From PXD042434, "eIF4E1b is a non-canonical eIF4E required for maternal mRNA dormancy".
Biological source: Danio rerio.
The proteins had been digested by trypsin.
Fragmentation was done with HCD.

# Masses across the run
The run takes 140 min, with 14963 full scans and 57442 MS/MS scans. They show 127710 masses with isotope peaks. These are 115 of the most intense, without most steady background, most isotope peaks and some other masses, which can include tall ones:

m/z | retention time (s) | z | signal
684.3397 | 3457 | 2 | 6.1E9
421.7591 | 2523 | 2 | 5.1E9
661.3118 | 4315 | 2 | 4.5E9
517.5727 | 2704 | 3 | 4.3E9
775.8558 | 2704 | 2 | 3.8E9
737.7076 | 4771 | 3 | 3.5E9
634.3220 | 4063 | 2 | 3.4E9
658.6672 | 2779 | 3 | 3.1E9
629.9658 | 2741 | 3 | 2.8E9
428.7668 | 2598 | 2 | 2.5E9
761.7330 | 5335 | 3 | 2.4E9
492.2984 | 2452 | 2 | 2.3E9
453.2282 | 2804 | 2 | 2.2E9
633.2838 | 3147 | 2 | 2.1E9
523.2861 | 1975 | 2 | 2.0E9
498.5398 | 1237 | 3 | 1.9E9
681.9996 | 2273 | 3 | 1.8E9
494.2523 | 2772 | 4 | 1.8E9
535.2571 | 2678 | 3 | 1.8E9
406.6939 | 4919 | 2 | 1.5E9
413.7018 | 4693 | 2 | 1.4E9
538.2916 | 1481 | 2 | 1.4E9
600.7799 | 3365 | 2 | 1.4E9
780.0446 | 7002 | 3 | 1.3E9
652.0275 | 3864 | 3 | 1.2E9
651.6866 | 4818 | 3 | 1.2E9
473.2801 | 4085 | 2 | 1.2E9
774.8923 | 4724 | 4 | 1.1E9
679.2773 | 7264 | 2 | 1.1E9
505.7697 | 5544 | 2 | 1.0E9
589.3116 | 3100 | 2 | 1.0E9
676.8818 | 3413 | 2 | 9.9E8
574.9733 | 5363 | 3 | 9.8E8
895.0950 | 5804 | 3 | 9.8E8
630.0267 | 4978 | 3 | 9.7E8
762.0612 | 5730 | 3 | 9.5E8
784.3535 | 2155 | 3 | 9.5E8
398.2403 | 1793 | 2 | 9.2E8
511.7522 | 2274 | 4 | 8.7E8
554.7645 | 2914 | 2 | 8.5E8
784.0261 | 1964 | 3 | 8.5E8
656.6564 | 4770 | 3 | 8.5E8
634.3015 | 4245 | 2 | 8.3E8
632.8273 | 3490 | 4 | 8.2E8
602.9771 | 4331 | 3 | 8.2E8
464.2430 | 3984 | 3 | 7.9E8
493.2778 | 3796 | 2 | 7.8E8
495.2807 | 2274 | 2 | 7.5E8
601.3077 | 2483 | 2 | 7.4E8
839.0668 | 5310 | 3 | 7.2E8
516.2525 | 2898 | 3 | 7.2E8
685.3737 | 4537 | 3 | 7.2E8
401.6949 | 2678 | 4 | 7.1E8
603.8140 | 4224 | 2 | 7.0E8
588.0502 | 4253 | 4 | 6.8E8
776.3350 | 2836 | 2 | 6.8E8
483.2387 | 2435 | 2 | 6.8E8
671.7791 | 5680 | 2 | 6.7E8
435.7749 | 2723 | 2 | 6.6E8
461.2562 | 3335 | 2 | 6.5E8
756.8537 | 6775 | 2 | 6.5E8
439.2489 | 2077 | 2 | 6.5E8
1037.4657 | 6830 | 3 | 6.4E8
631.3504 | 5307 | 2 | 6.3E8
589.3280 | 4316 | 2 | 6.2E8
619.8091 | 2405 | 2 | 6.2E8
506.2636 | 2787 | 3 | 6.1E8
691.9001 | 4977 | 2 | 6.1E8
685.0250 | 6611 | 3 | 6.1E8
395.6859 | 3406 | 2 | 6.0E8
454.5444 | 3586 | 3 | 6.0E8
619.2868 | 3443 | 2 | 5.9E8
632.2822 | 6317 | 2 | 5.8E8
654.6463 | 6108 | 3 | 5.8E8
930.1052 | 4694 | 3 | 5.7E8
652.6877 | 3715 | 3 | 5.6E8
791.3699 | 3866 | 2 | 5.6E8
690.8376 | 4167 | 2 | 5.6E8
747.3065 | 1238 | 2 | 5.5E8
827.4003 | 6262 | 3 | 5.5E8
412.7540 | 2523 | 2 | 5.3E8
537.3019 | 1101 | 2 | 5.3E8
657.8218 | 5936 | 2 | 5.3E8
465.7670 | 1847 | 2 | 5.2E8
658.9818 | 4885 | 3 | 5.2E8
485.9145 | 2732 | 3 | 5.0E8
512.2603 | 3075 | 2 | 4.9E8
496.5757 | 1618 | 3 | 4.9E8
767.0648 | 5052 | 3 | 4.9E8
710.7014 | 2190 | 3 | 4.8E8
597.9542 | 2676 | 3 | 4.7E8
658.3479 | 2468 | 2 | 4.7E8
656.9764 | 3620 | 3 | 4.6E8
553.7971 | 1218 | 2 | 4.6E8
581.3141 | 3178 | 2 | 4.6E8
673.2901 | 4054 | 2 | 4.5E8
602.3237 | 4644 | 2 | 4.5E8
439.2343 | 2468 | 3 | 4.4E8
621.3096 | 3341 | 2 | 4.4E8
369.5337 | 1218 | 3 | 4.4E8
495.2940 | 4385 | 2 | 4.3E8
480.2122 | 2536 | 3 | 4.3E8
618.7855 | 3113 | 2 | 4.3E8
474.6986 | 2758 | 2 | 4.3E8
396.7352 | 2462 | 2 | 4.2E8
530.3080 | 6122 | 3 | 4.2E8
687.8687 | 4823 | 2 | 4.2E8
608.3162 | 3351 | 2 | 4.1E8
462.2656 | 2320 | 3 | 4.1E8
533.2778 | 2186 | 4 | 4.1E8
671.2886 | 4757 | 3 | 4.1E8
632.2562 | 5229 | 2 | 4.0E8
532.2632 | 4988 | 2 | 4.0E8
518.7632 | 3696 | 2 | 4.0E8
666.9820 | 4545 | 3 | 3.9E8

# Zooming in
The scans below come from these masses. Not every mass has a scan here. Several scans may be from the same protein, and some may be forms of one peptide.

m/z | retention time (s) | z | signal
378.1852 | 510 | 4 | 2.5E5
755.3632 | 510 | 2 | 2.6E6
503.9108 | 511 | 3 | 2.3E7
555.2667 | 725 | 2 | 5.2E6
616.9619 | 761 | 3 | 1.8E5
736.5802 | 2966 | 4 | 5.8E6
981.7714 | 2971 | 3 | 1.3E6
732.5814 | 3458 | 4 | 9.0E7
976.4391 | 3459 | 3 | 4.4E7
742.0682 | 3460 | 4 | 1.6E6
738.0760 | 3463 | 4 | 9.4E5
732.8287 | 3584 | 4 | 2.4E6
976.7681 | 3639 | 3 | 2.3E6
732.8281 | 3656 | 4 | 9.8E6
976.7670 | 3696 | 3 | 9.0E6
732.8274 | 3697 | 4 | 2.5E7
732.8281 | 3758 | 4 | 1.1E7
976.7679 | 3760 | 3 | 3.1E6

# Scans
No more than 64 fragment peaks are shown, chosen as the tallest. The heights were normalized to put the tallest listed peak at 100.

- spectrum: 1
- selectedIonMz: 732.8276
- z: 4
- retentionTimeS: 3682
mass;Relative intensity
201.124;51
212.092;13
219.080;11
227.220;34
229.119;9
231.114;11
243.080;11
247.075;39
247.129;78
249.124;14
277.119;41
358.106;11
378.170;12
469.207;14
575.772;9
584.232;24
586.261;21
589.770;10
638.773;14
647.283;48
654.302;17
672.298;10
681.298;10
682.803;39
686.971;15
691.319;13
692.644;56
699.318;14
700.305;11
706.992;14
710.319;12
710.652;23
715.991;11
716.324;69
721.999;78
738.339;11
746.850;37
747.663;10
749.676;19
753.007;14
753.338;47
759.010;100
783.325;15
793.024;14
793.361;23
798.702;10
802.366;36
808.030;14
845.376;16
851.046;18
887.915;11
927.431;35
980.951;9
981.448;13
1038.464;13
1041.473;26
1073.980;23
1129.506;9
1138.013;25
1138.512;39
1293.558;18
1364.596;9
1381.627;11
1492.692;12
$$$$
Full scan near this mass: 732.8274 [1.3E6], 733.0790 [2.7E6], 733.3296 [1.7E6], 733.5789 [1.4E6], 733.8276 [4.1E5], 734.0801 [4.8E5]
Likeliest peptide: RNEAN[Deamidated]NINNHDAKPGQGEDAQFEMDI
Reliability: very low
Not ruled out: RN[Deamidated]EANNINNHDAKPGQGEDAQFEMDI - very low; RNEANNIN[Deamidated]NHDAKPGQGEDAQFEMDI - very low
The fragments leave the site open.
Protein: Eukaryotic translation initiation factor 4E-binding protein 2 (eif4ebp2, Q6NYL2)
Assigned peaks, assuming the first: b21^3 at 759.010, y2 at 247.129, b20^3 at 716.324, b19^3 at 692.644, b11^2 at 647.283, int FE at 277.119, b21^2 isotope at 1138.512, int MD at 247.075, b12^2 at 682.803, b13^2 at 746.850, b8 at 927.431, b9 at 1041.473, b21^2 at 1138.013, int PGQGED at 584.232, b20^2 at 1073.980, b5 at 586.261, b11 at 1293.558, b23^3 at 851.046, b18^3 at 654.302, b22^3 at 808.030, int PGQGE at 469.207, int FE-28 at 249.124, b11-17^2 at 638.773, b18^2 isotope at 981.448, b19^2 at 1038.464, y3 at 378.170, b13 at 1492.692, b6 at 700.305, int MD-28 at 219.080, b13-17^2 at 738.339, b16^2 at 887.915, b10^2 at 589.770, b21-17^2 at 1129.506, b12 at 1364.596, b18^2 at 980.951, y2-18 at 229.119

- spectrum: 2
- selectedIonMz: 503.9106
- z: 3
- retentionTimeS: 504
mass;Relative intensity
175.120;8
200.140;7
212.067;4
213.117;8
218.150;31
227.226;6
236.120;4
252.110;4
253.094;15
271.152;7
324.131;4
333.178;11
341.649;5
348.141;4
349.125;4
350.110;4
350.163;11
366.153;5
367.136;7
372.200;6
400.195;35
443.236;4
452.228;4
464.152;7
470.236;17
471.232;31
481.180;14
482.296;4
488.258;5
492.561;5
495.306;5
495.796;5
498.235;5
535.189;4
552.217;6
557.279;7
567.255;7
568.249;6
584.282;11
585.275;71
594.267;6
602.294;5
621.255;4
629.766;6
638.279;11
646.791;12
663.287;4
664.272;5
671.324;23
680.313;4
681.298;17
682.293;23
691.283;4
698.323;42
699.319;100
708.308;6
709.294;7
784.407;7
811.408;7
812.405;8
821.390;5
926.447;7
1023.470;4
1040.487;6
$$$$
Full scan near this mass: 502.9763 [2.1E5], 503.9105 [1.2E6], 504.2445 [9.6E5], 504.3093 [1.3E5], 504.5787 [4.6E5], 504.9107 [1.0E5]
Likeliest peptide: RNEANNINNHDAK
Reliability: very high
Protein: Eukaryotic translation initiation factor 4E-binding protein 2 (eif4ebp2, Q6NYL2)
Assigned peaks: b6 at 699.319, b5 at 585.275, y6 at 698.323, b3 at 400.195, y2 at 218.150, b4 at 471.232, b6-17 at 682.293, a6 at 671.324, y4 at 470.236, int HD at 253.094, int NNHD at 481.180, b11^2 at 646.791, y5 at 584.282, b11-17^2 at 638.279, b6^2 at 350.163, y3 at 333.178, b7 at 812.405, b2 at 271.152, a7 at 784.407, int NHD at 367.136, a5 at 557.279, b8 at 926.447, y2-18 at 200.140, y7 at 811.408, b5-17 at 568.249, b9 at 1040.487, a3 at 372.200, int NNH at 366.153, precursor-17^3 at 498.235, b6-17^2 at 341.649, a4 at 443.236, b4^2 at 236.120, int NH at 252.110, b9-17 at 1023.470, int HDA at 324.131, y4-18 at 452.228, y6-18 at 680.313

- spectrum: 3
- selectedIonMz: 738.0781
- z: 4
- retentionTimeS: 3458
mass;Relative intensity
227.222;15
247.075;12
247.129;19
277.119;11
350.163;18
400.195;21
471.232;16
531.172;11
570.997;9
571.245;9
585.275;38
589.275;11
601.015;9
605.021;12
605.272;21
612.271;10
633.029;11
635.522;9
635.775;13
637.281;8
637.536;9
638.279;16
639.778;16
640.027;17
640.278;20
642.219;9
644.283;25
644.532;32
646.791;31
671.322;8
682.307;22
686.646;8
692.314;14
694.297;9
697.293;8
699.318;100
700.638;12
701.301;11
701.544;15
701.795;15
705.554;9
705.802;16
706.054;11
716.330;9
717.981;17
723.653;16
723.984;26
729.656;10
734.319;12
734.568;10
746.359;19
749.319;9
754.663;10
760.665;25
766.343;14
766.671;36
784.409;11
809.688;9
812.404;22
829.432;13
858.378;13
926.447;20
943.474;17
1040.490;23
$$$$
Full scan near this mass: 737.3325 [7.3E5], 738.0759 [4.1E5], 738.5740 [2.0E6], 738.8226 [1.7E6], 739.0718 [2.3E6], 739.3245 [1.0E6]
Likeliest peptide: RNEANNINNHDAKPGQGEDAQFEMDI, carrying a sodium ion in place of a proton (+21.982 Da) at an undetermined site
Reliability: low
Protein: Eukaryotic translation initiation factor 4E-binding protein 2 (eif4ebp2, Q6NYL2), if the peptide is right
Assigned peaks: b6 at 699.318, b5 at 585.275, b11^2 at 646.791, b9 at 1040.490, b12^2 at 682.307, b7 at 812.404, b3 at 400.195, b8 at 926.447, b13^2 at 746.359, y2 at 247.129, b6^2 at 350.163, b11-17^2 at 638.279, b4 at 471.232, a7 at 784.409, b10^2 at 589.275, a6 at 671.322

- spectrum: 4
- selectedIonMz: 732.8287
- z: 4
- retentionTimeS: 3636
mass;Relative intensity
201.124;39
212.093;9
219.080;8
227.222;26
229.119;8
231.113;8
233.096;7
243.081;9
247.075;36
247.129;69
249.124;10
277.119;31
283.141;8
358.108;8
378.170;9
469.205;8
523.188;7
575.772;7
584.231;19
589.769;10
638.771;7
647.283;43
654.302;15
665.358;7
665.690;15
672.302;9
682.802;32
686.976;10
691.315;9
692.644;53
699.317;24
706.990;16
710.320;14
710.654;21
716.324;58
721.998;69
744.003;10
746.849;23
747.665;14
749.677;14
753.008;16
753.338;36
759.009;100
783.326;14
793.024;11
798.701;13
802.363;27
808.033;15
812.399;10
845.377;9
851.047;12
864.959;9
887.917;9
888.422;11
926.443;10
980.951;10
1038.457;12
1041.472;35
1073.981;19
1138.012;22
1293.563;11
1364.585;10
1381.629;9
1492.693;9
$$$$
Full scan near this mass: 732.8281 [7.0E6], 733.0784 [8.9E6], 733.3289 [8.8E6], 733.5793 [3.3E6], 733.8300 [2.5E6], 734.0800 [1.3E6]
Relative to scan 2, this peptide measures about 1418.58 Da heavier. Shared peaks include that scan's b6, b7 and b8.
Likeliest peptide: RNEANNINN[Deamidated]HDAKPGQGEDAQFEMDI
Reliability: high
Not ruled out: RNEANNIN[Deamidated]NHDAKPGQGEDAQFEMDI - very low
The fragments leave the site open.
Protein: Eukaryotic translation initiation factor 4E-binding protein 2 (eif4ebp2, Q6NYL2)
Assigned peaks, assuming the first: b21^3 at 759.009, y2 at 247.129, b20^3 at 716.324, b19^3 at 692.644, b11^2 at 647.283, int MD at 247.075, b9 at 1041.472, b12^2 at 682.802, int FE at 277.119, b6 at 699.317, b13^2 at 746.849, b21^2 at 1138.012, int PGQGED at 584.231, b20^2 at 1073.981, b18^3 at 654.302, b22^3 at 808.033, b19^2 at 1038.457, b23^3 at 851.047, b16^2 isotope at 888.422, b11 at 1293.563, b7 at 812.399, int FE-28 at 249.124, b12 at 1364.585, y20^3 at 744.003, b8 at 926.443, b18^2 at 980.951, b10^2 at 589.769, y3 at 378.170, b16^2 at 887.917, b13 at 1492.693, int PGQ at 283.141, int PGQGE at 469.205, int MD-28 at 219.080, y2-18 at 229.119, b11-17^2 at 638.771, int FEMD at 523.188

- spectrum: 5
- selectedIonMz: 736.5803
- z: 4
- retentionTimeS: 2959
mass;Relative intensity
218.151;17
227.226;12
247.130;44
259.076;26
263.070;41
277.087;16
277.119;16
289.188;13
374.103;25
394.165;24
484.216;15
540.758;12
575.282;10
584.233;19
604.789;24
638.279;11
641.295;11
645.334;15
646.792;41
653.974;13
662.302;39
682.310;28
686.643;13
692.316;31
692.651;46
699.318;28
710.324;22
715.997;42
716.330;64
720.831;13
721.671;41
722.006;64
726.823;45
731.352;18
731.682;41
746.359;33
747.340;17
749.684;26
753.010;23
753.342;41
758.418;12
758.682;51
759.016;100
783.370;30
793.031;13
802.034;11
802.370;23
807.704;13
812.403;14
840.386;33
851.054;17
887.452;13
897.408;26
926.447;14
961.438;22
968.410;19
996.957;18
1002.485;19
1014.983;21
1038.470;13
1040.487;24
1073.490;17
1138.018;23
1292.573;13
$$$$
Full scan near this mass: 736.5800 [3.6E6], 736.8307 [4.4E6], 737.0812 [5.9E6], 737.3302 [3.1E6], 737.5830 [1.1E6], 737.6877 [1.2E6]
Relative to scan 4, the neutral mass is about 15.01 Da heavier. The peaks in common include that scan's b6, b7, b8 and y2.
Likeliest peptide: RNEANNINNHDAKPGQGEDAQFEM[Oxidation]DI
Reliability: very high
Protein: Eukaryotic translation initiation factor 4E-binding protein 2 (eif4ebp2, Q6NYL2)
Assigned peaks: b21^3 isotope at 759.016, b20^3 isotope at 716.330, b21^3 at 758.682, b19^3 isotope at 692.651, y2 at 247.130, b20^3 at 715.997, b11^2 at 646.792, b13^2 at 746.359, b19^3 at 692.316, b12^2 at 682.310, b6 at 699.318, y3 at 394.165, b9 at 1040.487, int PGQGED at 584.233, b20^2 at 1073.490, b7 at 812.403, b8 at 926.447, b11 at 1292.573, b22^3 at 807.704, b18^3 at 653.974, b11-17^2 at 638.279

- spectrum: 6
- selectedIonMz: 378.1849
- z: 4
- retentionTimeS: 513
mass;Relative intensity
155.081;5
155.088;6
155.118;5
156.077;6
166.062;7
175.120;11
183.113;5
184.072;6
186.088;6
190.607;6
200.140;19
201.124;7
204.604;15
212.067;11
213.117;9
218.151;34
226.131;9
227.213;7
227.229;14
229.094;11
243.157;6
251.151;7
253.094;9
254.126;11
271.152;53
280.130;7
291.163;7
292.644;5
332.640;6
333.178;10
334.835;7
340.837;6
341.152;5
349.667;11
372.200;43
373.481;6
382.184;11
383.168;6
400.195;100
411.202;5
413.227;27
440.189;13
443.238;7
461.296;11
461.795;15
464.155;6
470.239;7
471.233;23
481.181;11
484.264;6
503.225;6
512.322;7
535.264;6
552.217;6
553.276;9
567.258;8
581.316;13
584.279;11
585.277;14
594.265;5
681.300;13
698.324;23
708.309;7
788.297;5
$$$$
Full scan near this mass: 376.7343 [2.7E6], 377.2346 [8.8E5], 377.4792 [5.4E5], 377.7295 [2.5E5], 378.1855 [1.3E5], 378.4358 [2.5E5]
Same neutral mass as scan 2, in a different charge state and at about the same time. Recurring here: scan 2's b3, b4, b5, y2, y3, y4, y5 and y6.
Likeliest peptide: RNEANNINNHDAK
Reliability: very high
Protein: Eukaryotic translation initiation factor 4E-binding protein 2 (eif4ebp2, Q6NYL2)
Assigned peaks: b3 at 400.195, b2 at 271.152, a3 at 372.200, y2 at 218.151, b4 at 471.233, y6 at 698.324, y2-18 at 200.140, b5 at 585.277, b2-17 at 254.126, y5 at 584.279, int NN at 229.094, b3-18 at 382.184, y6^2 at 349.667, int NNHD at 481.181, y3 at 333.178, int HD at 253.094, y4 at 470.239, y2-17 at 201.124, a4 at 443.238, a2 at 243.157, b3-17 at 383.168, int AN at 186.088, y5^2 at 292.644

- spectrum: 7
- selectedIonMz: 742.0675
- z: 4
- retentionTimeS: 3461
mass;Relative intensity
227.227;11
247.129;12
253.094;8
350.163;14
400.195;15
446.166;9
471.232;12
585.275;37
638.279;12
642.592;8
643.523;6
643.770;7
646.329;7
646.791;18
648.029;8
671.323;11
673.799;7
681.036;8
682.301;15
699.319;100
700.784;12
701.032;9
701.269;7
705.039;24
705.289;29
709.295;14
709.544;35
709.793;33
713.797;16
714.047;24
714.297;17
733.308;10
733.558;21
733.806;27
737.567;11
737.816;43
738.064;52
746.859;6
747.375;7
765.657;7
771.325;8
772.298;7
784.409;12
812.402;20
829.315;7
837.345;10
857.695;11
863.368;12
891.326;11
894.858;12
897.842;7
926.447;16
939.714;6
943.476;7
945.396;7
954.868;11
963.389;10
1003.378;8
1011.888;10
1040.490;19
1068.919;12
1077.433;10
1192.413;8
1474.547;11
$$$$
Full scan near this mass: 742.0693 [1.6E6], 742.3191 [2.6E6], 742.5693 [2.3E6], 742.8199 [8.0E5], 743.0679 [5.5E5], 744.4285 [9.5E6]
Compared with scan 5, the neutral mass is about 21.95 Da heavier. Shared peaks include that scan's b6, b7, b8, b9, b11^2 and y2.
Likeliest peptide: RNEANNINNHDAKPGQGEDAQFEMDI with a calcium ion in place of two protons (+37.947 Da); the site is not settled
Reliability: high
Protein: Eukaryotic translation initiation factor 4E-binding protein 2 (eif4ebp2, Q6NYL2)
Assigned peaks: b6 at 699.319, precursor-17^4 isotope at 738.064, precursor-17^4 at 737.816, b5 at 585.275, b7 at 812.402, b9 at 1040.490, b11^2 at 646.791, b8 at 926.447, b3 at 400.195, b6^2 at 350.163, y2 at 247.129, y16^2 at 894.858, a7 at 784.409, b11-17^2 at 638.279, b23^3 at 863.368, y19-17^2 at 1068.919, b4 at 471.232, precursor-18^4 at 737.567, y7 at 891.326, y13 at 1474.547, y17-17^2 at 954.868, a6 at 671.323, y17^2 at 963.389, y18-17^2 at 1011.888, y15^2 at 837.345, y19^2 at 1077.433, y17^3 at 642.592, y10 at 1192.413, int HD at 253.094, b25^3 at 945.396, b12-17^2 at 673.799

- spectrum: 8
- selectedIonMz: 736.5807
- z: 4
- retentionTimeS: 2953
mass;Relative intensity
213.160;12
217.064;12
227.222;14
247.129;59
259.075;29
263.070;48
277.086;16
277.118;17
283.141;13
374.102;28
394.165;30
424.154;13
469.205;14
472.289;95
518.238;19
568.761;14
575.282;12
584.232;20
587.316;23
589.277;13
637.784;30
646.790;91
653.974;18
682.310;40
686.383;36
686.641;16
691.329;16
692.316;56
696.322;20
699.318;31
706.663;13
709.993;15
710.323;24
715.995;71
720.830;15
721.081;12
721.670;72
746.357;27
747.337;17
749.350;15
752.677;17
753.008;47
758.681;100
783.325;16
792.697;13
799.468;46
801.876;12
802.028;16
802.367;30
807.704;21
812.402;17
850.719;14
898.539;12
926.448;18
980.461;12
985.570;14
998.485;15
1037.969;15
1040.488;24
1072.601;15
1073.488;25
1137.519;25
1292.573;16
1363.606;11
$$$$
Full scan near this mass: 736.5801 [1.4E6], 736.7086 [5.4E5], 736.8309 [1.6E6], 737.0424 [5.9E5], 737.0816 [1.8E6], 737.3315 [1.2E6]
The same precursor as scan 5 and at about the same time. Shared peaks include that scan's b18^3, b19^3, b20^2, b20^3, b21^3, b22^3, y2 and y3.
Likeliest peptide: RNEANNINNHDAKPGQGEDAQFEM[Oxidation]DI
Reliability: very high
Protein: Eukaryotic translation initiation factor 4E-binding protein 2 (eif4ebp2, Q6NYL2)
Assigned peaks: b21^3 at 758.681, b11^2 at 646.790, b20^3 at 715.995, y2 at 247.129, b19^3 at 692.316, int M[Oxidation]D at 263.070, b12^2 at 682.310, b6 at 699.318, y3 at 394.165, b11-18^2 at 637.784, int EM[Oxidation]-18 at 259.075, b13^2 at 746.357, b20^2 at 1073.488, b21^2 at 1137.519, b9 at 1040.488, b22^3 at 807.704, int PGQGED at 584.232, b8 at 926.448, b18^3 at 653.974, b7 at 812.402, int FE at 277.118, b11 at 1292.573, int EM[Oxidation] at 277.086, b19^2 at 1037.969, b23^3 at 850.719, int PGQGE at 469.205, b10^2 at 589.277, int FEM[Oxidation] at 424.154, int PGQ at 283.141, b18^2 at 980.461, b12 at 1363.606

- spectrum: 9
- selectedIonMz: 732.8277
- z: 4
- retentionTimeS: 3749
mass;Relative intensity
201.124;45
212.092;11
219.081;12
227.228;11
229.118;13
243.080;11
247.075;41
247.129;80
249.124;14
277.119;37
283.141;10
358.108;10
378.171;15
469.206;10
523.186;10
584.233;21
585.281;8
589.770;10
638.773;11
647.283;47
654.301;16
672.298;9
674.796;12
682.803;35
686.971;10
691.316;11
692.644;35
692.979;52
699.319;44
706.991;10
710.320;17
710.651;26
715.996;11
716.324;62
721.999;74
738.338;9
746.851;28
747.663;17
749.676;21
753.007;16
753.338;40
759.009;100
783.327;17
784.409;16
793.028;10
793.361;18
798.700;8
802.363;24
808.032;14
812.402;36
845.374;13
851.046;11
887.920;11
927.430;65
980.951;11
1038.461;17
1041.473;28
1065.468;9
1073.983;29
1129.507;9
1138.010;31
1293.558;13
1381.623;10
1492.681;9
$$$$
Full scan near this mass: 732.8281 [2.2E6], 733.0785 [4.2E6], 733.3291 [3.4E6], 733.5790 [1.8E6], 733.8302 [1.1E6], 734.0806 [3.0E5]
The same precursor as scan 4, but 2 min later. A modification may sit on another residue here, which would move the fragments between the two sites. The peaks in common include scan 4's b20^2, b20^3, b21^2, b21^3, b22^3, b23^3, y2 and y3.
Likeliest peptide: RNEANNIN[Deamidated]NHDAKPGQGEDAQFEMDI
Reliability: high
Protein: Eukaryotic translation initiation factor 4E-binding protein 2 (eif4ebp2, Q6NYL2)
Assigned peaks: b21^3 at 759.009, y2 at 247.129, b8 at 927.430, b20^3 at 716.324, b19^3 isotope at 692.979, b11^2 at 647.283, b6 at 699.319, int MD at 247.075, int FE at 277.119, b7 at 812.402, b19^3 at 692.644, b12^2 at 682.803, b21^2 at 1138.010, b20^2 at 1073.983, b13^2 at 746.851, b9 at 1041.473, int PGQGED at 584.233, b19^2 at 1038.461, b18^3 at 654.301, a7 at 784.409, y3 at 378.171, b22^3 at 808.032, int FE-28 at 249.124, b11 at 1293.558, y2-18 at 229.118, int MD-28 at 219.081, b18^2 at 980.951, b16^2 at 887.920, b23^3 at 851.046, b11-17^2 at 638.773, int PGQ at 283.141, b10^2 at 589.770, int PGQGE at 469.206, int FEMD at 523.186, b21-17^2 at 1129.507, b20-17^2 at 1065.468, b13-17^2 at 738.338, b13 at 1492.681, b5 at 585.281

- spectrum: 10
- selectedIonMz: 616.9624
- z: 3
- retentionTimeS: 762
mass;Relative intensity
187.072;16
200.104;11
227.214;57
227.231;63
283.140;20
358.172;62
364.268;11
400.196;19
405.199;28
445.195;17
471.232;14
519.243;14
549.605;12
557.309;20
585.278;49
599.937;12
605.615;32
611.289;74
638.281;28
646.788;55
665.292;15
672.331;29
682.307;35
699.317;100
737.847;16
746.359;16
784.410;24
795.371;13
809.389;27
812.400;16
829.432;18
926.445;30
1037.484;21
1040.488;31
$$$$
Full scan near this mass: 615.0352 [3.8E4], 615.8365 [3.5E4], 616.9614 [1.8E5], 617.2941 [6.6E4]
Against scan 6, the neutral mass is about 339.15 Da heavier. The peaks in common include that scan's b3, b4 and b5. Moved by the same mass, divided by the ion's charge: scan 6's y2 to 557.309 (y6 here), y3 to 672.331 (y7 here), y4 to 809.389 (y8 here), y6 to 1037.484 (y10 here), y6^2 to 519.243 (y10^2 here).
Likeliest peptide: RNEANNINNHDAKPGQG
Reliability: very high
Protein: Eukaryotic translation initiation factor 4E-binding protein 2 (eif4ebp2, Q6NYL2)
Assigned peaks: b6 at 699.317, precursor-17^3 at 611.289, y4 at 358.172, b11^2 at 646.788, b5 at 585.278, b12^2 at 682.307, b9 at 1040.488, b8 at 926.445, y7 at 672.331, y8^2 at 405.199, b11-17^2 at 638.281, y8 at 809.389, a7 at 784.410, y10 at 1037.484, y6 at 557.309, int PGQ at 283.140, b3 at 400.196, b13^2 at 746.359, b7 at 812.400, b13-17^2 at 737.847, y2-17 at 187.072, y10^2 at 519.243, b4 at 471.232, b7-17 at 795.371

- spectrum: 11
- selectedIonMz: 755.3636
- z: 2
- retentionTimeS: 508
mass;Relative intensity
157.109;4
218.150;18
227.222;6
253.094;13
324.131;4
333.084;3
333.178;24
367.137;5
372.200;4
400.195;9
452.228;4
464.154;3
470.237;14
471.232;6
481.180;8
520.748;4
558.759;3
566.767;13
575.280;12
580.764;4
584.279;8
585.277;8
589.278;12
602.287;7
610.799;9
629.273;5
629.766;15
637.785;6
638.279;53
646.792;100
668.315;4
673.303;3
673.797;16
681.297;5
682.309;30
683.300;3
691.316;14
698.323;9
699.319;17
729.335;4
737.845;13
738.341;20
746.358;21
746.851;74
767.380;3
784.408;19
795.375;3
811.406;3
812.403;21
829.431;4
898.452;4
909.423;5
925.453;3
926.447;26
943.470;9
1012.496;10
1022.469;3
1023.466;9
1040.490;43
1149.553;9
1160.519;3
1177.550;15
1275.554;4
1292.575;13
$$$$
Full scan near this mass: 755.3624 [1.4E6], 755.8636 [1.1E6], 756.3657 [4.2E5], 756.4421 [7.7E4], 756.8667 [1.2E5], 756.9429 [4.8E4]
The same neutral mass as scan 6, in a different charge state and at about the same time. Shared peaks include that scan's b3, b4, b5, y2, y3, y4, y5 and y6.
Likeliest peptide: RNEANNINNHDAK
Reliability: very high
Protein: Eukaryotic translation initiation factor 4E-binding protein 2 (eif4ebp2, Q6NYL2)
Assigned peaks: b11^2 at 646.792, precursor-17^2 at 746.851, b11-17^2 at 638.279, b9 at 1040.490, b12^2 at 682.309, b8 at 926.447, y3 at 333.178, b7 at 812.403, precursor-18^2 at 746.358, a7 at 784.408, y2 at 218.150, b6 at 699.319, b12-17^2 at 673.797, b10 at 1177.550, y4 at 470.237, int HD at 253.094, b11 at 1292.575, b10^2 at 589.278, a9 at 1012.496, a10 at 1149.553, b9-17 at 1023.466, b3 at 400.195, y6 at 698.323, b5 at 585.277, int NNHD at 481.180, y5 at 584.279, b11-18^2 at 637.785, b4 at 471.232, int NHD at 367.137, b8-17 at 909.423, b10-17^2 at 580.764, a8 at 898.452, b9^2 at 520.748, b11-17 at 1275.554, int HDA at 324.131, y4-18 at 452.228, a3 at 372.200, y7 at 811.406, b10-17 at 1160.519, b12-18^2 at 673.303, y8 at 925.453, b7-17 at 795.375

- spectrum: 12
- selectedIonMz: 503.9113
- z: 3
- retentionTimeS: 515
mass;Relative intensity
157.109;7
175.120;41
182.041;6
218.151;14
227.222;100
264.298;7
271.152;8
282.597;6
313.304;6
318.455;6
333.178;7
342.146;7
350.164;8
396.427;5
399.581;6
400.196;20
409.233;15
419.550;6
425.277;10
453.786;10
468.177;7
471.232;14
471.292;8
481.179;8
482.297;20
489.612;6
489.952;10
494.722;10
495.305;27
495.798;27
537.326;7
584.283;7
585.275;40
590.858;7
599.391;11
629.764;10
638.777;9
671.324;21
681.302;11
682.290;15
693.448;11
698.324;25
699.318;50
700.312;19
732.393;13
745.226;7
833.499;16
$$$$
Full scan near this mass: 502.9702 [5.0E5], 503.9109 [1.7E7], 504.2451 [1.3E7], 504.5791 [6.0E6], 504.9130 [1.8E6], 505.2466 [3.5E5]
Same neutral mass as scan 11, in a different charge state and at about the same time. Shared peaks include scan 11's b3, b4, b5, b6, y2, y3, y5 and y6.
Likeliest peptide: RNEANNINNHDAK
Reliability: very high
Protein: Eukaryotic translation initiation factor 4E-binding protein 2 (eif4ebp2, Q6NYL2)
Assigned peaks: b6 at 699.318, b5 at 585.275, y6 at 698.324, a6 at 671.324, b3 at 400.196, b6-17 at 682.290, y2 at 218.151, b4 at 471.232, b6^2 at 350.164, int NNHD at 481.179, b2 at 271.152, y5 at 584.283, y3 at 333.178

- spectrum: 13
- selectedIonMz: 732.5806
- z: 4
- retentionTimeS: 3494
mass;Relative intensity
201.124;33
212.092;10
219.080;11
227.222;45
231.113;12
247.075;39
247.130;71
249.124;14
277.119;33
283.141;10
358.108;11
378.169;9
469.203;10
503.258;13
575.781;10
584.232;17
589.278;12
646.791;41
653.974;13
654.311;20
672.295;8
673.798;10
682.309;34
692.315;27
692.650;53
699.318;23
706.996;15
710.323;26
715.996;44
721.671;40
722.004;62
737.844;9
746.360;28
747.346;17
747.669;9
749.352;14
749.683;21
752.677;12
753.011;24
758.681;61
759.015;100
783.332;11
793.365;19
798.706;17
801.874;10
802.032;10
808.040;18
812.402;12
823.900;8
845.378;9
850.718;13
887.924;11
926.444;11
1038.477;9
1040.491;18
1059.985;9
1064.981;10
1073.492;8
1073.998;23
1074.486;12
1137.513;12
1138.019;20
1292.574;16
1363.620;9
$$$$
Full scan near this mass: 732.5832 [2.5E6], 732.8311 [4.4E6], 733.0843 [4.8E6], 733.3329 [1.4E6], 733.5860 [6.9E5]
Against scan 9, this peptide measures about 0.99 Da lighter. Recurring here: scan 9's b6, b7, y2 and y3. Shifted by that mass, divided by the ion's charge: scan 9's b8 to 926.444, b9 to 1040.491, b10^2 to 589.278, b11 to 1292.574, b11^2 to 646.791.
Likeliest peptide: RNEANNINNHDAKPGQGEDAQFEMDI
Reliability: very high
Protein: Eukaryotic translation initiation factor 4E-binding protein 2 (eif4ebp2, Q6NYL2)
Assigned peaks: b21^3 isotope at 759.015, y2 at 247.130, b21^3 at 758.681, b19^3 isotope at 692.650, b20^3 at 715.996, b11^2 at 646.791, b12^2 at 682.309, b13^2 at 746.360, b19^3 at 692.315, b6 at 699.318, b18^3 isotope at 654.311, b21^2 isotope at 1138.019, b9 at 1040.491, int PGQGED at 584.232, b11 at 1292.574, b18^3 at 653.974, b23^3 at 850.718, b7 at 812.402, b21^2 at 1137.513, b10^2 at 589.278, b8 at 926.444, int PGQ at 283.141, b12-17^2 at 673.798, b20-17^2 at 1064.981, int PGQGE at 469.203, b12 at 1363.620, b13-17^2 at 737.844, y3 at 378.169, b20^2 at 1073.492

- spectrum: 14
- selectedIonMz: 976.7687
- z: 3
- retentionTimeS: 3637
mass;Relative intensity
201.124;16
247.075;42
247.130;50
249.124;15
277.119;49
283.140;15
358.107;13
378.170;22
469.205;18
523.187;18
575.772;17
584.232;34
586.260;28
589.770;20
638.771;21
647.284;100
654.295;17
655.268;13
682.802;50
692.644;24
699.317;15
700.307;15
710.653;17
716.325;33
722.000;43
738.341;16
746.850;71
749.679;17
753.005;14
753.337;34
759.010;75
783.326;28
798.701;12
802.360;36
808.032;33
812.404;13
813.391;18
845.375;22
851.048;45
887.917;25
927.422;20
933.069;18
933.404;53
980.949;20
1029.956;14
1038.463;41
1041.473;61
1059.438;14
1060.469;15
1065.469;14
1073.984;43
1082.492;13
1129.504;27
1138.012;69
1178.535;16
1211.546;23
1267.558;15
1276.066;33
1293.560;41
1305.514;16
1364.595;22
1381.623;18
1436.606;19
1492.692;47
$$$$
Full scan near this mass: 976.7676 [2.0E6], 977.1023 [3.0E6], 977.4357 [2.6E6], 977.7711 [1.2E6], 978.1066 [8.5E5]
Likeliest peptide: RNEAN[Deamidated]NINNHDAKPGQGEDAQFEMDI
Reliability: low
Not ruled out: RN[Deamidated]EANNINNHDAKPGQGEDAQFEMDI - low; RNEANNIN[Deamidated]NHDAKPGQGEDAQFEMDI - very low
The fragments leave the site open.
Protein: Eukaryotic translation initiation factor 4E-binding protein 2 (eif4ebp2, Q6NYL2)
Assigned peaks, assuming the first: b11^2 at 647.284, b13^2 at 746.850, b21^2 at 1138.012, b9 at 1041.473, y2 at 247.130, b12^2 at 682.802, int FE at 277.119, b13 at 1492.692, b20^2 at 1073.984, int MD at 247.075, b11 at 1293.560, b19^2 at 1038.463, int PGQGED at 584.232, b23^2 at 1276.066, b5 at 586.260, b21-17^2 at 1129.504, b16^2 at 887.917, b22^2 at 1211.546, b12 at 1364.595, y3 at 378.170, b11-17^2 at 638.771, b18^2 at 980.949, b10^2 at 589.770, b8 at 927.422, y13 at 1436.606, b7 at 813.391, int PGQGE at 469.205, int FEMD at 523.187, b10 at 1178.535, b13-17^2 at 738.341, int FE-28 at 249.124, b23-17^2 at 1267.558, int PGQ at 283.140, b6 at 700.307, b19-17^2 at 1029.956, b20-17^2 at 1065.469

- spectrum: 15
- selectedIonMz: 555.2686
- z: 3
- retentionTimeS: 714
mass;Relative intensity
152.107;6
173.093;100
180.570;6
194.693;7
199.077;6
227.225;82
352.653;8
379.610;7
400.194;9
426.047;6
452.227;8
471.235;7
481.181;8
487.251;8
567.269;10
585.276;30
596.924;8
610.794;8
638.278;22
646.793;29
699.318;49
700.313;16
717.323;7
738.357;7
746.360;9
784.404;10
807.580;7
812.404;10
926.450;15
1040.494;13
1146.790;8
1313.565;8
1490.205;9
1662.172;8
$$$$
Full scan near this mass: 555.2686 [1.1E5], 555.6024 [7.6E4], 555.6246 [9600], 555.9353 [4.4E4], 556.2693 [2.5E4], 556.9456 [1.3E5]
Compared with scan 11, this peptide measures about 154.07 Da heavier. Recurring here: that scan's b3, b4, b5, b6, b7, b8, b9 and b11^2. Shifted by that mass: scan 11's y3 to 487.251 (y5 here), y5 to 738.357 (y7 here).
Likeliest peptide: RNEANNINNHDAKPG
Reliability: very high
Protein: Eukaryotic translation initiation factor 4E-binding protein 2 (eif4ebp2, Q6NYL2)
Assigned peaks: y2 at 173.093, b6 at 699.318, b5 at 585.276, b11^2 at 646.793, b11-17^2 at 638.278, b8 at 926.450, b9 at 1040.494, b5-18 at 567.269, b7 at 812.404, a7 at 784.404, b13^2 at 746.360, b3 at 400.194, int HDAK at 452.227, y5 at 487.251, int NNHD at 481.181, b4 at 471.235, y7 at 738.357

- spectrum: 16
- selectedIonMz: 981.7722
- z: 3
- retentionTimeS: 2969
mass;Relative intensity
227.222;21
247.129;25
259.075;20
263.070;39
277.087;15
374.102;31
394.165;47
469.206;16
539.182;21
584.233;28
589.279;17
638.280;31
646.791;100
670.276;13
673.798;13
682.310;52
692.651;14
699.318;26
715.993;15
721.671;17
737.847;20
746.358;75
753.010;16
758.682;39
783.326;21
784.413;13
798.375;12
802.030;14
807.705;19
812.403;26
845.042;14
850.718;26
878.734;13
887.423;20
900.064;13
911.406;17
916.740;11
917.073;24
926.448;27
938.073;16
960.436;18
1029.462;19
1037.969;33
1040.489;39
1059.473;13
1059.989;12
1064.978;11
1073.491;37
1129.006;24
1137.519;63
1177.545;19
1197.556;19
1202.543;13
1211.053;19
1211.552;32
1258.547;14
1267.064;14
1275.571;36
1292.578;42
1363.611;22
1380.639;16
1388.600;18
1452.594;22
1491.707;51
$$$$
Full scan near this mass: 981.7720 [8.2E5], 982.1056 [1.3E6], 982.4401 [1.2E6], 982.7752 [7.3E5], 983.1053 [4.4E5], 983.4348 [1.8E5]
The same neutral mass as scan 8, in a different charge state and at about the same time. Shared peaks include scan 8's b12, b12^2, b13^2, b19^2, b20^2, b21^2, y2 and y3.
Likeliest peptide: RNEANNINNHDAKPGQGEDAQFEM[Oxidation]DI
Reliability: very high
Protein: Eukaryotic translation initiation factor 4E-binding protein 2 (eif4ebp2, Q6NYL2)
Assigned peaks: b11^2 at 646.791, b13^2 at 746.358, b21^2 at 1137.519, b12^2 at 682.310, b13 at 1491.707, y3 at 394.165, b11 at 1292.578, int M[Oxidation]D at 263.070, b9 at 1040.489, b20^2 at 1073.491, b23^2 at 1275.571, b19^2 at 1037.969, b22^2 isotope at 1211.552, b11-17^2 at 638.280, int PGQGED at 584.233, b8 at 926.448, b7 at 812.403, b6 at 699.318, y2 at 247.129, b21-17^2 at 1129.006, y13 at 1452.594, b12 at 1363.611, int FEM[Oxidation]D at 539.182, int EM[Oxidation]-18 at 259.075, b16^2 at 887.423, b13-17^2 at 737.847, b22^2 at 1211.053, b10 at 1177.545, b19-17^2 at 1029.462, y13-64 at 1388.600, precursor-64^3 at 960.436, b10^2 at 589.279, int PGQGE at 469.206, int EM[Oxidation] at 277.087, b23-17^2 at 1267.064, b22-17^2 at 1202.543, b12-17^2 at 673.798, y5 at 670.276, b20-17^2 at 1064.978

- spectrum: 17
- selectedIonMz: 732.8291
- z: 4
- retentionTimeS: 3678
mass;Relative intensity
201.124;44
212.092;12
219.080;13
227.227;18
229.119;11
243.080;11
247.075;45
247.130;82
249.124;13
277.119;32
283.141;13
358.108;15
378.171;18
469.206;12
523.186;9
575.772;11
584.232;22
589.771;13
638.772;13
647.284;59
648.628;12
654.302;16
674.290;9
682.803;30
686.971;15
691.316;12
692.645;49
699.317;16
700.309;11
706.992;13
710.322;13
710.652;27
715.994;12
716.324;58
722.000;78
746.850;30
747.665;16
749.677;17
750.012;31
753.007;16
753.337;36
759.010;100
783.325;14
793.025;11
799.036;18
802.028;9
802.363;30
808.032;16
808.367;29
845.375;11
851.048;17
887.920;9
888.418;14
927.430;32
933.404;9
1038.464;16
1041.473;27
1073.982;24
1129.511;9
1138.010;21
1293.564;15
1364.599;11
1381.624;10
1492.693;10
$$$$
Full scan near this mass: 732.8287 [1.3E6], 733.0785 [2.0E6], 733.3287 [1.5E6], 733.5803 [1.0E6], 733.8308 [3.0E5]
The same precursor as scan 4. A modification may sit on another residue here, which would move the fragments between the two sites. Recurring here: that scan's b20^2, b20^3, b21^2, b21^3, b22^3, b23^3, y2 and y3.
Likeliest peptide: RNEANNIN[Deamidated]NHDAKPGQGEDAQFEMDI
Reliability: low
Not ruled out: RN[Deamidated]EANNINNHDAKPGQGEDAQFEMDI - very low; RNEANN[Deamidated]INNHDAKPGQGEDAQFEMDI - very low; RNEAN[Deamidated]NINNHDAKPGQGEDAQFEMDI - very low
The fragments leave the site open.
Protein: Eukaryotic translation initiation factor 4E-binding protein 2 (eif4ebp2, Q6NYL2)
Assigned peaks, assuming the first: b21^3 at 759.010, y2 at 247.130, b11^2 at 647.284, b20^3 at 716.324, b19^3 at 692.645, int MD at 247.075, int FE at 277.119, b8 at 927.430, b12^2 at 682.803, b13^2 at 746.850, b22^3 isotope at 808.367, b9 at 1041.473, b20^2 at 1073.982, int PGQGED at 584.232, b21^2 at 1138.010, y3 at 378.171, b23^3 at 851.048, b19^2 at 1038.464, b18^3 at 654.302, b22^3 at 808.032, b6 at 699.317, b11 at 1293.564, b16^2 isotope at 888.418, b11-17^2 at 638.772, int PGQ at 283.141, b10^2 at 589.771, int FE-28 at 249.124, int MD-28 at 219.080, int PGQGE at 469.206, b12 at 1364.599, y2-18 at 229.119, b13 at 1492.693, b16^2 at 887.920, b12-17^2 at 674.290, int FEMD at 523.186

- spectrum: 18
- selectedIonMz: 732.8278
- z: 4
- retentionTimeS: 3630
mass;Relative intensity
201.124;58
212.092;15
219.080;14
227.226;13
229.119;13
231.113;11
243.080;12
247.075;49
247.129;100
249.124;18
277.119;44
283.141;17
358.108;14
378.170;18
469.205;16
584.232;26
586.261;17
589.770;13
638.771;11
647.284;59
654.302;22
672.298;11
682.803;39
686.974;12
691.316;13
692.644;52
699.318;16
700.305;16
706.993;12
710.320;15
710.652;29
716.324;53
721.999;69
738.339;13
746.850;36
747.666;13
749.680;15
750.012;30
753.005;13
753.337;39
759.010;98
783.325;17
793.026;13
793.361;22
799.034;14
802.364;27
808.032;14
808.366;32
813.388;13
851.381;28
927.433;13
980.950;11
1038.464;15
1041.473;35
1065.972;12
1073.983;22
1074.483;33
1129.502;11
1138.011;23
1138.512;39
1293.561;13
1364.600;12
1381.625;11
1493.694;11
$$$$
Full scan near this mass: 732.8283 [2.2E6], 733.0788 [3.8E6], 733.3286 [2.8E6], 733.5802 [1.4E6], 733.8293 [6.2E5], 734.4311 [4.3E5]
Same precursor as scan 9, but 2 min earlier. A modification may sit on another residue here, which would move the fragments between the two sites. Recurring here: that scan's b19^3, b20^2, b20^3, b21^2, b21^3, b22^3, y2 and y3.
Likeliest peptide: RNEAN[Deamidated]NINNHDAKPGQGEDAQFEMDI
Reliability: low
Not ruled out: RN[Deamidated]EANNINNHDAKPGQGEDAQFEMDI - low
The fragments leave the site open.
Protein: Eukaryotic translation initiation factor 4E-binding protein 2 (eif4ebp2, Q6NYL2)
Assigned peaks, assuming the first: y2 at 247.129, b21^3 at 759.010, b11^2 at 647.284, b20^3 at 716.324, b19^3 at 692.644, int MD at 247.075, int FE at 277.119, b21^2 isotope at 1138.512, b12^2 at 682.803, b13^2 at 746.850, b9 at 1041.473, b20^2 isotope at 1074.483, b22^3 isotope at 808.366, int PGQGED at 584.232, b21^2 at 1138.011, b18^3 at 654.302, b20^2 at 1073.983, y3 at 378.170, int FE-28 at 249.124, b5 at 586.261, int PGQ at 283.141, b6 at 700.305, int PGQGE at 469.205, b19^2 at 1038.464, b22^3 at 808.032, int MD-28 at 219.080, b11 at 1293.561, b10^2 at 589.770, b7 at 813.388, b8 at 927.433, y2-18 at 229.119, b13-17^2 at 738.339, b12 at 1364.600, b21-17^2 at 1129.502, b11-17^2 at 638.771, b18^2 at 980.950

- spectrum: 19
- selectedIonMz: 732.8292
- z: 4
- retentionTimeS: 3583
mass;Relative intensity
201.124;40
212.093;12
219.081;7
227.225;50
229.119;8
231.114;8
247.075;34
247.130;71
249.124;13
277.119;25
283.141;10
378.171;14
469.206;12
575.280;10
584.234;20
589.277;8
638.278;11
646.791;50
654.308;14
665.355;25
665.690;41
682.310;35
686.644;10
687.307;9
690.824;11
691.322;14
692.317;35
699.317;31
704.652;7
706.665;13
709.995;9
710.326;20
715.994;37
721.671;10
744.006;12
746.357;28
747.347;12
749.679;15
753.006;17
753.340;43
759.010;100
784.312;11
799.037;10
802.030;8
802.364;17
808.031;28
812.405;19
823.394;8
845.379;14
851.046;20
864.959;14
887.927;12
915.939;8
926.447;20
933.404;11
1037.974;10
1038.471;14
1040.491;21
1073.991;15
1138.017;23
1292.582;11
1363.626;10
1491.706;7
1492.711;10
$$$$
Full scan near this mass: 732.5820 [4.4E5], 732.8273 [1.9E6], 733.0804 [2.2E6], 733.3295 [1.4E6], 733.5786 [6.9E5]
Likeliest peptide: RNEANNINNHDAKPGQ[Deamidated]GEDAQFEMDI
Reliability: low
Not ruled out: RNEANNINNHDAKPGQGEDAQ[Deamidated]FEMDI - very low; RNEANNINNHDAKPGQGEDAQFEMDI selected as M+1 - very low
Protein: Eukaryotic translation initiation factor 4E-binding protein 2 (eif4ebp2, Q6NYL2)
Assigned peaks, assuming the first: b21^3 at 759.010, y2 at 247.130, b11^2 at 646.791, b12^2 at 682.310, int MD at 247.075, b6 at 699.317, b13^2 at 746.357, b22^3 at 808.031, int FE at 277.119, b21^2 at 1138.017, b9 at 1040.491, b8 at 926.447, b23^3 at 851.046, b7 at 812.405, b20^2 at 1073.991, b18^3 at 654.308, y3 at 378.171, b19^2 at 1038.471, int FE-28 at 249.124, b16^2 at 887.927, y20^3 at 744.006, b11 at 1292.582, b11-17^2 at 638.278, b12 at 1363.626, b13 isotope at 1492.711, b10^2 at 589.277, b15^2 at 823.394, y2-18 at 229.119, int MD-28 at 219.081, b13 at 1491.706

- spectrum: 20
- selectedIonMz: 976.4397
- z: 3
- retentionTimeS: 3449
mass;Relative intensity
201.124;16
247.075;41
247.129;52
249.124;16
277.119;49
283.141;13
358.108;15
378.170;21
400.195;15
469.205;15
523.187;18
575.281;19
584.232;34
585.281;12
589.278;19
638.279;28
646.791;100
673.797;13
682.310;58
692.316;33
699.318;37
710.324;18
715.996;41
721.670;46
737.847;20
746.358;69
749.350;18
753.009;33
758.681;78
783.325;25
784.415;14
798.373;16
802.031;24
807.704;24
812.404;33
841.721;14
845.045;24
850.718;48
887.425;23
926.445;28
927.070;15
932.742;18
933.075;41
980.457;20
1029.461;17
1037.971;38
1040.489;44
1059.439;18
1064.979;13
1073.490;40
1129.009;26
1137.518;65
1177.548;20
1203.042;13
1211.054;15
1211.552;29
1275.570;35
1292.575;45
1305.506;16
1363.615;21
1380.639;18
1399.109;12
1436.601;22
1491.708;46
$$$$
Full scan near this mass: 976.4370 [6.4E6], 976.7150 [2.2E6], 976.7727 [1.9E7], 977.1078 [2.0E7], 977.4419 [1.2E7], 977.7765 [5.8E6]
The same neutral mass as scan 13, at another charge. Recurring here: that scan's b11^2, b12, b12^2, b13^2, b20^2, b21^2, y2 and y3.
Likeliest peptide: RNEANNINNHDAKPGQGEDAQFEMDI
Reliability: very high
Protein: Eukaryotic translation initiation factor 4E-binding protein 2 (eif4ebp2, Q6NYL2)
Assigned peaks: b11^2 at 646.791, b13^2 at 746.358, b21^2 at 1137.518, b12^2 at 682.310, y2 at 247.129, int FE at 277.119, b13 at 1491.708, b11 at 1292.575, b9 at 1040.489, int MD at 247.075, b20^2 at 1073.490, b19^2 at 1037.971, b6 at 699.318, b23^2 at 1275.570, int PGQGED at 584.232, b7 at 812.404, b22^2 isotope at 1211.552, b11-17^2 at 638.279, b8 at 926.445, b21-17^2 at 1129.009, b16^2 at 887.425, y13 at 1436.601, b12 at 1363.615, y3 at 378.170, b18^2 at 980.457, b13-17^2 at 737.847, b10 at 1177.548, b10^2 at 589.278, int FEMD at 523.187, b19-17^2 at 1029.461, int FE-28 at 249.124, int PGQGE at 469.205, b3 at 400.195, b22^2 at 1211.054, int PGQ at 283.141, b12-17^2 at 673.797, b20-17^2 at 1064.979, b5 at 585.281

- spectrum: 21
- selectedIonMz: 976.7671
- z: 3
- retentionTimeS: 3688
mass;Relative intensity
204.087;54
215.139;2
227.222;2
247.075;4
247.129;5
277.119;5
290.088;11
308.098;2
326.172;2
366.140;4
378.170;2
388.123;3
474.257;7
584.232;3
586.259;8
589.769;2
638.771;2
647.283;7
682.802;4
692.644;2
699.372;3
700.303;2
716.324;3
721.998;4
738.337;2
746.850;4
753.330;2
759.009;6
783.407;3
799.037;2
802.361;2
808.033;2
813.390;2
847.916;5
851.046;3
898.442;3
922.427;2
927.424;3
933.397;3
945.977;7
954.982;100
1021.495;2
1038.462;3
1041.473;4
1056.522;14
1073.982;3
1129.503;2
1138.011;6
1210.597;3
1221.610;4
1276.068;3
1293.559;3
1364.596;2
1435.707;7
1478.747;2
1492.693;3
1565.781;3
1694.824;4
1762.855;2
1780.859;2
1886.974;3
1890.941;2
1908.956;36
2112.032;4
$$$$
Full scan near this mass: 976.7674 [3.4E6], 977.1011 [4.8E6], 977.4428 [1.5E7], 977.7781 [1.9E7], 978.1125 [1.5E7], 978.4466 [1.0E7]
Same neutral mass as scan 9, in a different charge state. A modification may sit on another residue here, which would move the fragments between the two sites. Shared peaks include that scan's b12^2, b13, b13^2, b19^2, b20^2, b21^2, y2 and y3.
Likeliest peptide: RNEAN[Deamidated]NINNHDAKPGQGEDAQFEMDI
Reliability: low
Not ruled out: RN[Deamidated]EANNINNHDAKPGQGEDAQFEMDI - low
The fragments leave the site open.
Protein: Eukaryotic translation initiation factor 4E-binding protein 2 (eif4ebp2, Q6NYL2)
Assigned peaks, assuming the first: b5 at 586.259, b11^2 at 647.283, b21^2 at 1138.011, y2 at 247.129, b12^2 at 682.802, b13^2 at 746.850, b9 at 1041.473, b11 at 1293.559, b13 at 1492.693, b20^2 at 1073.982, b8 at 927.424, b19^2 at 1038.462, b23^2 at 1276.068, b21-17^2 at 1129.503, b7 at 813.390, b6 at 700.303, b12 at 1364.596, b11-17^2 at 638.771, y3 at 378.170, b13-17^2 at 738.337, b10^2 at 589.769

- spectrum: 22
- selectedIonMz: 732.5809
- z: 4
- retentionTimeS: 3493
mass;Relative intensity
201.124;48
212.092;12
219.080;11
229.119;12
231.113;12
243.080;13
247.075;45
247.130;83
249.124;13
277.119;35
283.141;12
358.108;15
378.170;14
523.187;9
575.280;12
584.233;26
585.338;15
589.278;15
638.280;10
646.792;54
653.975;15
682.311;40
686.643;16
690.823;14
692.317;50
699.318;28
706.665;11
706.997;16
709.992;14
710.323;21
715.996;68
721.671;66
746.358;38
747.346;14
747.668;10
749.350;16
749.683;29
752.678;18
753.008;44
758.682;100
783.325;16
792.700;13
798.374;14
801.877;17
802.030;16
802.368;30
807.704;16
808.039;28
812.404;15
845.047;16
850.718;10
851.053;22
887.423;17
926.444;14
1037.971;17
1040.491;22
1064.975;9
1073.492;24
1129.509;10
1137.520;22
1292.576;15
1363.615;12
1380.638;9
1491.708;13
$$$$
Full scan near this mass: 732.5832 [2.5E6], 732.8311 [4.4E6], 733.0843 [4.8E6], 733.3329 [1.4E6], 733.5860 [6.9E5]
The same precursor as scan 13 and at about the same time. The peaks in common include scan 13's b19^3, b20^2, b20^3, b21^2, b21^3, b23^3, y2 and y3.
Likeliest peptide: RNEANNINNHDAKPGQGEDAQFEMDI
Reliability: very high
Protein: Eukaryotic translation initiation factor 4E-binding protein 2 (eif4ebp2, Q6NYL2)
Assigned peaks: b21^3 at 758.682, y2 at 247.130, b20^3 at 715.996, b11^2 at 646.792, b19^3 at 692.317, int MD at 247.075, b12^2 at 682.311, b13^2 at 746.358, int FE at 277.119, b22^3 isotope at 808.039, b6 at 699.318, int PGQGED at 584.233, b20^2 at 1073.492, b9 at 1040.491, b21^2 at 1137.520, b23^3 isotope at 851.053, b19^2 at 1037.971, b16^2 at 887.423, b22^3 at 807.704, b7 at 812.404, b10^2 at 589.278, b18^3 at 653.975, b11 at 1292.576, b8 at 926.444, y3 at 378.170, int FE-28 at 249.124, b13 at 1491.708, y2-18 at 229.119, int PGQ at 283.141, b12 at 1363.615, int MD-28 at 219.080, b11-17^2 at 638.280, b23^3 at 850.718, int FEMD at 523.187, b20-17^2 at 1064.975

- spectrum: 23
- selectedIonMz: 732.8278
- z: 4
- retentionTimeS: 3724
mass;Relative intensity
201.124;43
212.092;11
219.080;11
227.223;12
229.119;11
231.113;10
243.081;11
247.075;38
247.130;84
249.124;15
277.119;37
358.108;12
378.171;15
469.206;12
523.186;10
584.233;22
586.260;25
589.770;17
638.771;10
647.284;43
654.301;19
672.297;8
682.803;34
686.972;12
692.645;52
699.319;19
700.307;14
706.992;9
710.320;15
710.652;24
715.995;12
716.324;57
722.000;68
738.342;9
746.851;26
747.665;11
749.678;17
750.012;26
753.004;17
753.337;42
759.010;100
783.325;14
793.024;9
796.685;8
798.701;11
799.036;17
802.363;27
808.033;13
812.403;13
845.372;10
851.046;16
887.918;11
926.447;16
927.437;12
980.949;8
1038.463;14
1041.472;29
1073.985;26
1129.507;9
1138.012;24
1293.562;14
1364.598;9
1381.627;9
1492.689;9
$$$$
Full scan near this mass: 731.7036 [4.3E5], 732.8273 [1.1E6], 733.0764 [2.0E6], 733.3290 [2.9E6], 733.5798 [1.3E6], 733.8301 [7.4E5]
The same precursor as scan 9 and at about the same time. A modification may sit on another residue here, which would move the fragments between the two sites. Recurring here: that scan's b20^2, b20^3, b21^2, b21^3, b22^3, b23^3, y2 and y3.
Likeliest peptide: RNEANNINN[Deamidated]HDAKPGQGEDAQFEMDI
Reliability: low
Not ruled out: RNEANNIN[Deamidated]NHDAKPGQGEDAQFEMDI - very low; RNEAN[Deamidated]NINNHDAKPGQGEDAQFEMDI - very low; RN[Deamidated]EANNINNHDAKPGQGEDAQFEMDI - very low
The fragments leave the site open.
Protein: Eukaryotic translation initiation factor 4E-binding protein 2 (eif4ebp2, Q6NYL2)
Assigned peaks, assuming the first: b21^3 at 759.010, y2 at 247.130, b20^3 at 716.324, b19^3 at 692.645, b11^2 at 647.284, int MD at 247.075, int FE at 277.119, b12^2 at 682.803, b9 at 1041.472, b20^2 at 1073.985, b13^2 at 746.851, b21^2 at 1138.012, int PGQGED at 584.233, b6 at 699.319, b18^3 at 654.301, b10^2 at 589.770, b8 at 926.447, b23^3 at 851.046, int FE-28 at 249.124, y3 at 378.171, b19^2 at 1038.463, b11 at 1293.562, b7 at 812.403, b22^3 at 808.033, int PGQGE at 469.206, y2-18 at 229.119, b16^2 at 887.918, int MD-28 at 219.080, b11-17^2 at 638.771, int FEMD at 523.186, b13 at 1492.689, b21-17^2 at 1129.507, b13-17^2 at 738.342, b12 at 1364.598, b18^2 at 980.949

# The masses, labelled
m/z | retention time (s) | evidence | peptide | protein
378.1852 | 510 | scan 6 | RNEANNINNHDAK | eif4ebp2
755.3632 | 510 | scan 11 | RNEANNINNHDAK | eif4ebp2
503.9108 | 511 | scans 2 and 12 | RNEANNINNHDAK | eif4ebp2
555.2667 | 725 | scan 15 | RNEANNINNHDAKPG | eif4ebp2
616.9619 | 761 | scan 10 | RNEANNINNHDAKPGQG | eif4ebp2
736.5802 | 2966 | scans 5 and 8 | RNEANNINNHDAKPGQGEDAQFEM[Oxidation]DI | eif4ebp2
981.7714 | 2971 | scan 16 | RNEANNINNHDAKPGQGEDAQFEM[Oxidation]DI | eif4ebp2
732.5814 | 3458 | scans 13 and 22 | RNEANNINNHDAKPGQGEDAQFEMDI | eif4ebp2
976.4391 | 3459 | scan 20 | RNEANNINNHDAKPGQGEDAQFEMDI | eif4ebp2
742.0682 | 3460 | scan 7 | RNEANNINNHDAKPGQGEDAQFEMDI, carrying a calcium ion in place of two protons (+37.947 Da) at an undetermined site | eif4ebp2
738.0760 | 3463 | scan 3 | RNEANNINNHDAKPGQGEDAQFEMDI plus a sodium ion in place of a proton (+21.982 Da), site not determined (only a guess) | eif4ebp2, if the peptide is right
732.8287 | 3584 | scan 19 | RNEANNINNHDAKPGQ[Deamidated]GEDAQFEMDI (modification uncertain) | eif4ebp2
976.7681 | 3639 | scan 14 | RNEAN[Deamidated]NINNHDAKPGQGEDAQFEMDI (site uncertain) | eif4ebp2
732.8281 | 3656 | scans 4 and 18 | RNEANNINN[Deamidated]HDAKPGQGEDAQFEMDI (site uncertain) | eif4ebp2
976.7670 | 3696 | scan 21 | RNEAN[Deamidated]NINNHDAKPGQGEDAQFEMDI (site uncertain) | eif4ebp2
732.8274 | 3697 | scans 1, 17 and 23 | RNEANNINN[Deamidated]HDAKPGQGEDAQFEMDI (site uncertain) | eif4ebp2
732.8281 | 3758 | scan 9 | RNEANNIN[Deamidated]NHDAKPGQGEDAQFEMDI | eif4ebp2
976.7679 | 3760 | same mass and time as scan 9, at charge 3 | RNEANNIN[Deamidated]NHDAKPGQGEDAQFEMDI | eif4ebp2

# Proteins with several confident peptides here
- Scans 1, 2, 4, 5, 6, 7, 8, 9, 10, 11, 12, 13, 14, 15, 16, 17, 18, 19, 20, 21, 22 and 23: 4 peptides of Eukaryotic translation initiation factor 4E-binding protein 2 (eif4ebp2, Q6NYL2). These scans cover residues 88-113 of its 113 residues. Scan 3 may belong here too.